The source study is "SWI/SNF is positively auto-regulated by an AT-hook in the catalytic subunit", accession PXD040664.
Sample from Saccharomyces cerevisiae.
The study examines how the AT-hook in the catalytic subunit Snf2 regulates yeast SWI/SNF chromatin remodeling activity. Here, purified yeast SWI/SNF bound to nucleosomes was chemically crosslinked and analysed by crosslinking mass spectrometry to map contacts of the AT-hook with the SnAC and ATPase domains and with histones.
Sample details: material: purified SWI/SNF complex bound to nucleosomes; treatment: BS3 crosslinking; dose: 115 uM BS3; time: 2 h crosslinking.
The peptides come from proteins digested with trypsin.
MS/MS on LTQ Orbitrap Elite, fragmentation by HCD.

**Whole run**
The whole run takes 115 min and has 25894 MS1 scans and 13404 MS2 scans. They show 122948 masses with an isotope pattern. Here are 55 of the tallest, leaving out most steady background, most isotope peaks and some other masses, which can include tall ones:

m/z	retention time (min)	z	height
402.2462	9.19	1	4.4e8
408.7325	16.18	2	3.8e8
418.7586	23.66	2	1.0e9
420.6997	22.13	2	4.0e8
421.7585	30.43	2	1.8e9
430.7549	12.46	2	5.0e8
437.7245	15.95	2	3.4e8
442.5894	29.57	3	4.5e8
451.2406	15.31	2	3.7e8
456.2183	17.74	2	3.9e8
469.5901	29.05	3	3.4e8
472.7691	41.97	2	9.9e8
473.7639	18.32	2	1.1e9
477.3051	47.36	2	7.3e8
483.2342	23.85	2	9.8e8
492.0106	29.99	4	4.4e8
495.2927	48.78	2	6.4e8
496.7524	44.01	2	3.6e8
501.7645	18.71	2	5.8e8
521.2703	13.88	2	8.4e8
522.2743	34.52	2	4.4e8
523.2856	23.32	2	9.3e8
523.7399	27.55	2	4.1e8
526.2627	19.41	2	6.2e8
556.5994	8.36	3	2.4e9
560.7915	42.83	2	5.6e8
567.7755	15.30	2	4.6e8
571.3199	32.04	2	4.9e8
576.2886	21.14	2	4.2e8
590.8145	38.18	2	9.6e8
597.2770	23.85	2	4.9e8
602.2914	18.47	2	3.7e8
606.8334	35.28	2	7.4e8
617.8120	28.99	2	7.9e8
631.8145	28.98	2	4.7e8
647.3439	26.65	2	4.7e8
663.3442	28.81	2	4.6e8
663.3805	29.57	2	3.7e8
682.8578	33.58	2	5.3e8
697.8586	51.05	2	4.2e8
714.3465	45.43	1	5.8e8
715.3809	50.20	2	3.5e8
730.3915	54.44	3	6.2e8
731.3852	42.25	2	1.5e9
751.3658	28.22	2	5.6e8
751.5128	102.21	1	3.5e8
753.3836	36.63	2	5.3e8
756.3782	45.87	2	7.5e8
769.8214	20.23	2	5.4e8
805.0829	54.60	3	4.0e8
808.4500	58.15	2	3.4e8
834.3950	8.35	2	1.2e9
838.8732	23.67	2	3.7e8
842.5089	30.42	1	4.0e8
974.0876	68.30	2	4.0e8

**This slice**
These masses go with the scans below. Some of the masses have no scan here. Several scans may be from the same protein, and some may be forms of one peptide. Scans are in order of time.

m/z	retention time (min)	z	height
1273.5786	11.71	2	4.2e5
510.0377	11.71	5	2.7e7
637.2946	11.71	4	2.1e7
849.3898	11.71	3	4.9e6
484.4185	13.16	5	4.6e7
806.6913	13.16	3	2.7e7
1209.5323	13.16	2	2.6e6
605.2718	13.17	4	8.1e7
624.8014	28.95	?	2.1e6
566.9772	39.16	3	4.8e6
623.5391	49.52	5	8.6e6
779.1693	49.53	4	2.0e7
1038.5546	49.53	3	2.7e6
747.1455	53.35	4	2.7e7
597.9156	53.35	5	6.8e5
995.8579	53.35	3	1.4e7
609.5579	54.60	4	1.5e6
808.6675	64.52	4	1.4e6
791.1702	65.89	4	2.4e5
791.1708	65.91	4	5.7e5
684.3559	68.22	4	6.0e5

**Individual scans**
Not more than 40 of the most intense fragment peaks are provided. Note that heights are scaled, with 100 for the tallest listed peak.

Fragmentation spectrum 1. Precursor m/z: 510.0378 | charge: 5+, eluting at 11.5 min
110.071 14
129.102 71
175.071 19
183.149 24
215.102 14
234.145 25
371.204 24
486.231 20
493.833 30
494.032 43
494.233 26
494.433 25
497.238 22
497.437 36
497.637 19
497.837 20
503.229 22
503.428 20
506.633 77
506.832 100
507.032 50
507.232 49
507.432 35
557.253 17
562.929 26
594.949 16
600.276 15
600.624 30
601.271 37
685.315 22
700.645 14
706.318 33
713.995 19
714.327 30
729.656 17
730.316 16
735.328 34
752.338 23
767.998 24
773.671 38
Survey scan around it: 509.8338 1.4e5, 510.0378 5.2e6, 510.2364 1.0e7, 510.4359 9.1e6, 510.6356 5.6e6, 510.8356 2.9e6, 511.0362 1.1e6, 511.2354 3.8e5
Annotation:
H immonium 110.071
y1-H2O+ 129.102
y2+ 234.145
y3+ 371.204
y4+ 486.231
prec-CH4SO^5 497.238
prec-CH4SO^5 isotope 497.437
prec-CH4SO^5 2nd isotope 497.637
prec-CH4SO^5 3rd isotope 497.837
prec-NH3^5 506.633
prec-NH3^5 isotope 506.832
prec-NH3^5 2nd isotope 507.032
prec-NH3^5 3rd isotope 507.232
b14+++ 562.929
y5+ 600.276
b15+++ 600.624
y17+++ 706.318
y18+++ 735.328
y19+++ 773.671
Rank 1: KVDSGEERNEQEREIM[+15.9949]NDHSK, near certain
Source protein: SWI/SNF complex subunit SWI3 (SWI3, P32591)

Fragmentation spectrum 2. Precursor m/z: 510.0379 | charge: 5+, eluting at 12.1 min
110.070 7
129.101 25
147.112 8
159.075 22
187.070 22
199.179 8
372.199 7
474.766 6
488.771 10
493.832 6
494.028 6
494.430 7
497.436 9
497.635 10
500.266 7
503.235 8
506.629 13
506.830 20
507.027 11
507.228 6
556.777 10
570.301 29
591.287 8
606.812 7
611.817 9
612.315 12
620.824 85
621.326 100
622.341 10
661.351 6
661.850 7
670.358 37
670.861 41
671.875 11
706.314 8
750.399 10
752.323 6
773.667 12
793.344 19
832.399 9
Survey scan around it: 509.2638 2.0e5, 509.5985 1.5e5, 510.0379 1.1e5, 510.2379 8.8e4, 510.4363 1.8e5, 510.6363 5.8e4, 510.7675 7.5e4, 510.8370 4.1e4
Annotation:
H immonium 110.070
y1-H2O+ 129.101
y1+ 147.112
prec-NH3^5 506.629
prec-NH3^5 isotope 506.830
prec-NH3^5 2nd isotope 507.027
prec-NH3^5 3rd isotope 507.228
y17+++ 706.314
y19+++ 773.667
Rank 1: KVDSGEERNEQEREIM[+15.9949]NDHSK, toss-up
Source protein: SWI/SNF complex subunit SWI3 (SWI3, P32591), if the peptide is right

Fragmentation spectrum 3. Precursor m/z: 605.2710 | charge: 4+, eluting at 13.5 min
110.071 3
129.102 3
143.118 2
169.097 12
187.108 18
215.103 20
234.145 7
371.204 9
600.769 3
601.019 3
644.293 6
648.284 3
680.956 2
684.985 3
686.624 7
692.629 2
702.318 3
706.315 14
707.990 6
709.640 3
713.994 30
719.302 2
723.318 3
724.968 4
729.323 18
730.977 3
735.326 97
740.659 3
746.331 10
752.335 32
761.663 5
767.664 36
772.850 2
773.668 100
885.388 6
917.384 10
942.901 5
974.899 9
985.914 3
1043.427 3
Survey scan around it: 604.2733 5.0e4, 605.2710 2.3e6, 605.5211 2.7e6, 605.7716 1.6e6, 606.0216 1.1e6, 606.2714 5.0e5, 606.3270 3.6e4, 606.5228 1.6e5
Relative to scan 1, this peptide measures about 128.10 Da lighter. The peaks in common include scan 1's y2+, y3+, y17+++, y18+++ and y19+++.
Annotation:
H immonium 110.071
y1-H2O+ 129.102
a2+ 187.108
b2+ 215.103
y2+ 234.145
y3+ 371.204
prec-H2O++++ 600.769
prec-NH3++++ 601.019
y15+++ 644.293
y17+++ 706.315
y18+++ 735.326
y19+++ 773.668
Rank 1: VDSGEERNEQEREIM[+15.9949]NDHSK, very likely
Source protein: SWI/SNF complex subunit SWI3 (SWI3, P32591)

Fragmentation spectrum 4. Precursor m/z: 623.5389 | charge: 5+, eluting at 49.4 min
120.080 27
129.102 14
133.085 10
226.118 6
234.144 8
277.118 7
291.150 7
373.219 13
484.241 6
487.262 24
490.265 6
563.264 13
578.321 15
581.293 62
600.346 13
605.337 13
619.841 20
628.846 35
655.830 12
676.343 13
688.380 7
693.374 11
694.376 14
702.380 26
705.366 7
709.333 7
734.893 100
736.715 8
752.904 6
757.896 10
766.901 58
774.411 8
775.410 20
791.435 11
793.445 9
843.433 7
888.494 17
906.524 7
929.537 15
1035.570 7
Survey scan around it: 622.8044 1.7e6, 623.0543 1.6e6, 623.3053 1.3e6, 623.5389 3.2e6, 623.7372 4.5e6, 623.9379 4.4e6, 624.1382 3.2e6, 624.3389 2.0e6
Annotation:
F immonium 120.080
y1-H2O+ 129.102
int(PQ) 226.118
y2+ 234.144
int(FE) 277.118
y5++ 291.150
y4+ 484.241
y13+++ 490.265
b10++ 578.321
y5+ 581.293
b11-H2O++ 619.841
b11++ 628.846
int(PQAHEI) 676.343
b12-H2O++ 693.374
y6+ 694.376
b12++ 702.380
y13++ 734.893
b19+++ 736.715
b13-H2O++ 757.896
b13++ 766.901
b20+++ 774.411
y14++ 791.435
y7+ 793.445
y8+ 906.524
b8+ 929.537
y9+ 1035.570
Rank 1: KTTITRVEPETFEIPQAHEIVIPSYSK, near certain
Source protein: SWI/SNF complex subunit SWI3 (SWI3, P32591)

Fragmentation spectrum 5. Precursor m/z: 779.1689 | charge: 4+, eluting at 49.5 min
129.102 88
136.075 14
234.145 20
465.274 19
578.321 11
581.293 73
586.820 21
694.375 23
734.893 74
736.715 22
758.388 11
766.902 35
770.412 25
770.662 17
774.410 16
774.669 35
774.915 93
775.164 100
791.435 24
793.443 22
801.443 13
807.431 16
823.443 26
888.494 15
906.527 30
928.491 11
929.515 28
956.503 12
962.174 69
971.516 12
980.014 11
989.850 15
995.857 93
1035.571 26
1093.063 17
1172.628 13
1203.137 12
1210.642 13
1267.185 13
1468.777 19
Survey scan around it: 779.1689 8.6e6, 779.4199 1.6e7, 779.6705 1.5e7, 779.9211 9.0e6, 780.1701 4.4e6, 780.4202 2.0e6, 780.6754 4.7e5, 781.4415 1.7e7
The same neutral mass as scan 4, in a different charge state and at about the same time. Shared peaks include scan 4's y2+, y5+, y6+, y7+, y8+, y9+, y13++ and y14++.
Annotation:
y1-H2O+ 129.102
Y immonium 136.075
y2+ 234.145
b8++ 465.274
b10++ 578.321
y5+ 581.293
y10++ 586.820
y6+ 694.375
y13++ 734.893
b19+++ 736.715
b13-NH3++ 758.388
b13++ 766.902
b20+++ 774.410
prec-H2O++++ 774.669
prec-NH3++++ 774.915
prec-NH3++++ isotope 775.164
y14++ 791.435
y7+ 793.443
b21+++ 807.431
b14++ 823.443
y8+ 906.527
y24+++ 928.491
y25+++ 962.174
b17++ 971.516
y17++ 980.014
b26+++ 989.850
y26+++ 995.857
y9+ 1035.571
y19++ 1093.063
y10+ 1172.628
b21++ 1210.642
b22++ 1267.185
y13+ 1468.777
Rank 1: KTTITRVEPETFEIPQAHEIVIPSYSK, near certain
Source protein: SWI/SNF complex subunit SWI3 (SWI3, P32591)

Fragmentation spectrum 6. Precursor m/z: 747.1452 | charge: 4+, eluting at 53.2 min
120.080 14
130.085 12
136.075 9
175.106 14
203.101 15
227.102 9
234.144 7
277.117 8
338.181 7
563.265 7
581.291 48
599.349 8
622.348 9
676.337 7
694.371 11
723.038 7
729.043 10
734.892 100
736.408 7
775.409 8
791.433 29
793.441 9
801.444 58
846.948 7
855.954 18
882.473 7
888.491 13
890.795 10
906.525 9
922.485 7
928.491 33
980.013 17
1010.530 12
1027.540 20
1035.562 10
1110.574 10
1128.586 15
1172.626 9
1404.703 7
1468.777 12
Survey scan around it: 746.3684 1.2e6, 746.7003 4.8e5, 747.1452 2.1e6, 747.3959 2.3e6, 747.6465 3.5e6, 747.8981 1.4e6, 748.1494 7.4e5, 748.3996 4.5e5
Against scan 5, this peptide measures about 128.09 Da lighter. The peaks in common include scan 5's y8+, y9+, y10+, y13+, y13++, y14++, y17++ and y24+++.
Annotation:
F immonium 120.080
y1-NH3+ 130.085
Y immonium 136.075
a2+ 175.106
b2+ 203.101
int(EP) 227.102
y2+ 234.144
int(FE) 277.117
y5+ 581.291
int(PQAHEI) 676.337
y6+ 694.371
y19+++ 729.043
y13++ 734.892
y14++ 791.433
y7+ 793.441
b7+ 801.444
y15-H2O++ 846.948
y15++ 855.954
y23+++ 890.795
y8+ 906.525
y24+++ 928.491
y17++ 980.013
b9+ 1027.540
y9+ 1035.562
b10-H2O+ 1110.574
b10+ 1128.586
y10+ 1172.626
b12+ 1404.703
y13+ 1468.777
Rank 1: TTITRVEPETFEIPQAHEIVIPSYSK, near certain
Source protein: SWI/SNF complex subunit SWI3 (SWI3, P32591)

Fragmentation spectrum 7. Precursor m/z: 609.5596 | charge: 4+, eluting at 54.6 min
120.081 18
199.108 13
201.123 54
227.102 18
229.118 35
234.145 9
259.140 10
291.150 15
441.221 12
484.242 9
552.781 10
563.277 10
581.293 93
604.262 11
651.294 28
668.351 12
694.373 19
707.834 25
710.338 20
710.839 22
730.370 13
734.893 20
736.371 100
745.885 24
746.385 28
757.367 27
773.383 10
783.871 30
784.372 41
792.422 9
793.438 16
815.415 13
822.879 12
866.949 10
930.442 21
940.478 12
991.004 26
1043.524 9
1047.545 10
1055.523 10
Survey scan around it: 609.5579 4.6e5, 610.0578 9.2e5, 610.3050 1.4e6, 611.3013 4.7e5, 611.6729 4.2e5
Against scan 6, this peptide measures about 550.34 Da lighter. Shared peaks include scan 6's y2+, y5+, y6+ and y7+.
Annotation:
F immonium 120.081
y3++ 199.108
a2+ 201.123
int(EP) 227.102
b2+ 229.118
y2+ 234.145
y5++ 291.150
y4+ 484.242
y5-H2O+ 563.277
y5+ 581.293
int(PETFE) 604.262
y6+ 694.373
y19+++ 736.371
y13++ 745.885
y13++ isotope 746.385
y7+ 793.438
y15++ 866.949
y16++ 940.478
y17++ 991.004
y18++ 1055.523
Rank 1: VEPETFEIPQAHEIVIPSYSK + a sodium ion in place of a proton (+21.982 Da) (site open), very likely
Source protein: SWI/SNF complex subunit SWI3 (SWI3, P32591)

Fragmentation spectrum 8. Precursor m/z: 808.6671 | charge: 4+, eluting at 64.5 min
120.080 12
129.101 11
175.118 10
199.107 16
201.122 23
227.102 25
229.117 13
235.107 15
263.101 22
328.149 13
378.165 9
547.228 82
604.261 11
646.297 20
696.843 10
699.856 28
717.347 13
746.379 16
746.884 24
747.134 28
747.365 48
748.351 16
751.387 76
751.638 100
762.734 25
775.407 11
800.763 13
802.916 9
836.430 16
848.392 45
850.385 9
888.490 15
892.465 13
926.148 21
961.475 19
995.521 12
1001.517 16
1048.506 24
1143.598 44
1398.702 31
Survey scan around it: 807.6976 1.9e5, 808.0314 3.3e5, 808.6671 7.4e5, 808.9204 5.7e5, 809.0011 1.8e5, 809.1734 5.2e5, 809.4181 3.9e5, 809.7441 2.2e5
Annotation:
F immonium 120.080
y1-H2O+ 129.101
a2+ 201.122
b2+ 229.117
int(PET) 328.149
int(ETF) 378.165
int(PETFE) 604.261
y11++ 699.856
int(PETFEI) 717.347
y25++++ 751.387
y25++++ isotope 751.638
y19+++ 762.734
y6+ 836.430
y22+++ 892.465
y23+++ 926.148
y16++ 995.521
y25+++ 1001.517
y19++ 1143.598
y11+ 1398.702
Rank 1: VEPETFEIPQAHEIVIPSYSKWFNLEK selected as M+1, very likely
Source protein: SWI/SNF complex subunit SWI3 (SWI3, P32591)

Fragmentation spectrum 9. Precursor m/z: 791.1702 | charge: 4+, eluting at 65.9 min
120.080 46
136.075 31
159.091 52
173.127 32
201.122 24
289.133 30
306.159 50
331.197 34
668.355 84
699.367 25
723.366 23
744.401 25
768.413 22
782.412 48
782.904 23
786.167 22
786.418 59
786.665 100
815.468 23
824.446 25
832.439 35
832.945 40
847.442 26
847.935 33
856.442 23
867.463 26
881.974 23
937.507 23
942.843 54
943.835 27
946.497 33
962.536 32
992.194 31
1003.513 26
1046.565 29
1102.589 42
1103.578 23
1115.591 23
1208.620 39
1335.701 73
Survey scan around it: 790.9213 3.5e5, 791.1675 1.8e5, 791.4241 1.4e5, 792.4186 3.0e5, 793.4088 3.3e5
Annotation:
F immonium 120.080
W immonium 159.091
int(SI-CO) 173.127
int(SI) 201.122
a2+ 306.159
y3+ 331.197
y11++ 668.355
b11++ 699.367
y13++ 768.413
b19+++ 782.412
prec-H2O++++ 786.167
prec-NH3++++ 786.418
prec-NH3++++ isotope 786.665
y7+ 815.468
y14++ 832.439
y14++ isotope 832.945
b14-H2O++ 847.442
b14-NH3++ 847.935
b14++ 856.442
y15++ 881.974
y24+++ 942.843
b23+++ 943.835
y16++ 946.497
y8+ 962.536
y18++ 1046.565
y11+ 1335.701
Rank 1: WFNLEKIHSIEVQSLPEFFTNRIPSK selected as M+2, very likely
Source protein: SWI/SNF complex subunit SWI3 (SWI3, P32591)

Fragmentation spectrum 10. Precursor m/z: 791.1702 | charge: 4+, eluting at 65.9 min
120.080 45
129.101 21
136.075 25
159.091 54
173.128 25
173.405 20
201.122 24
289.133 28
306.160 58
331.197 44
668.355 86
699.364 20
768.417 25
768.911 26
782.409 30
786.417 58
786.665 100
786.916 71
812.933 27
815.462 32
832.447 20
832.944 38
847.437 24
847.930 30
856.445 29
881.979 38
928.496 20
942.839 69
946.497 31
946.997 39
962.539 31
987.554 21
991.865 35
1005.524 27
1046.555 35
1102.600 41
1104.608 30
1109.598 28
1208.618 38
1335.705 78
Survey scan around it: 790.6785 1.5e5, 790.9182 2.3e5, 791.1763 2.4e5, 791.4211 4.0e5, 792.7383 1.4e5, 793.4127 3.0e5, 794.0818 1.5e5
Annotation:
F immonium 120.080
y1-H2O+ 129.101
W immonium 159.091
int(SI-CO) 173.128
int(SI) 201.122
a2+ 306.160
y3+ 331.197
y11++ 668.355
b11++ 699.364
y13++ 768.417
b19+++ 782.409
prec-NH3++++ 786.417
prec-NH3++++ isotope 786.665
prec-NH3++++ 2nd isotope 786.916
b13++ 812.933
y7+ 815.462
y14++ 832.447
y14++ isotope 832.944
b14-H2O++ 847.437
b14-NH3++ 847.930
b14++ 856.445
y15++ 881.979
y24+++ 942.839
y16++ 946.497
y16++ isotope 946.997
y8+ 962.539
y25+++ 991.865
y18++ 1046.555
y9+ 1109.598
y11+ 1335.705
Rank 1: WFNLEKIHSIEVQSLPEFFTNRIPSK selected as M+2, near certain
Source protein: SWI/SNF complex subunit SWI3 (SWI3, P32591)

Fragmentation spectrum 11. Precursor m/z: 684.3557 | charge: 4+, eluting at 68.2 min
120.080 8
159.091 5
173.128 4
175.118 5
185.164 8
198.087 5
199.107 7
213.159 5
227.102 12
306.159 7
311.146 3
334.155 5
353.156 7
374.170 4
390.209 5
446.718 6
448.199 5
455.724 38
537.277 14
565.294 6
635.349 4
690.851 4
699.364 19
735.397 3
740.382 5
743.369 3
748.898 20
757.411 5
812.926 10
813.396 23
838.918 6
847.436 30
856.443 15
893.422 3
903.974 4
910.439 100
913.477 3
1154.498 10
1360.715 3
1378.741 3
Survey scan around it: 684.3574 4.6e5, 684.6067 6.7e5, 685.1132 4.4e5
Annotation:
F immonium 120.080
W immonium 159.091
y1+ 175.118
int(PE-CO) 199.107
int(PE) 227.102
a2+ 306.159
b2+ 334.155
int(PEF) 374.170
y3+ 390.209
y7-H2O++ 446.718
b3+ 448.199
y7++ 455.724
y4+ 537.277
b11-NH3++ 690.851
b11++ 699.364
b12-NH3++ 740.382
b12++ 748.898
b13++ 812.926
b14-H2O++ 847.436
b14++ 856.443
y7-NH3+ 893.422
b15-H2O++ 903.974
y7+ 910.439
Rank 1: WFNLEKIHSIEVQSLPEFFTNR, near certain
Source protein: SWI/SNF complex subunit SWI3 (SWI3, P32591)

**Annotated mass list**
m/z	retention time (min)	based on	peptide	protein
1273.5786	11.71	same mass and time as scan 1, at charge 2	KVDSGEERNEQEREIM[+15.9949]NDHSK	SWI3
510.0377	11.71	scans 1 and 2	KVDSGEERNEQEREIM[+15.9949]NDHSK	SWI3
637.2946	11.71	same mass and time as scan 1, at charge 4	KVDSGEERNEQEREIM[+15.9949]NDHSK	SWI3
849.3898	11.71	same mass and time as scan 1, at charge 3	KVDSGEERNEQEREIM[+15.9949]NDHSK	SWI3
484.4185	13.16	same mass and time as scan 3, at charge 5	VDSGEERNEQEREIM[+15.9949]NDHSK	SWI3
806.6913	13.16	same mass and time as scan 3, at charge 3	VDSGEERNEQEREIM[+15.9949]NDHSK	SWI3
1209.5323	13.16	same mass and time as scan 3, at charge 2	VDSGEERNEQEREIM[+15.9949]NDHSK	SWI3
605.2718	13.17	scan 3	VDSGEERNEQEREIM[+15.9949]NDHSK	SWI3
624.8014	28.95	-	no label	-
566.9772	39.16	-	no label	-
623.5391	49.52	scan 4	KTTITRVEPETFEIPQAHEIVIPSYSK	SWI3
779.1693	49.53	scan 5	KTTITRVEPETFEIPQAHEIVIPSYSK	SWI3
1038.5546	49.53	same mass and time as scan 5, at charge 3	KTTITRVEPETFEIPQAHEIVIPSYSK	SWI3
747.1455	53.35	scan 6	TTITRVEPETFEIPQAHEIVIPSYSK	SWI3
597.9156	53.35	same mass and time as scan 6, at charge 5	TTITRVEPETFEIPQAHEIVIPSYSK	SWI3
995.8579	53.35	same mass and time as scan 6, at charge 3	TTITRVEPETFEIPQAHEIVIPSYSK	SWI3
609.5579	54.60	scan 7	VEPETFEIPQAHEIVIPSYSK and a sodium ion in place of a proton (+21.982 Da), position not fixed by the fragments	SWI3
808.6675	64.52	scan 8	VEPETFEIPQAHEIVIPSYSKWFNLEK selected as M+1	SWI3
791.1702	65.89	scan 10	WFNLEKIHSIEVQSLPEFFTNRIPSK selected as M+2	SWI3
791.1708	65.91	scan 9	WFNLEKIHSIEVQSLPEFFTNRIPSK selected as M+2	SWI3
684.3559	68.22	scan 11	WFNLEKIHSIEVQSLPEFFTNR	SWI3

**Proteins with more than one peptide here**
- Scans 1, 3, 4, 5, 6, 7, 8, 9, 10 and 11: 8 peptides of SWI/SNF complex subunit SWI3 (SWI3, P32591). These scans cover residues 260-280 and 286-338 of its 825 residues. Scan 2 may belong here too.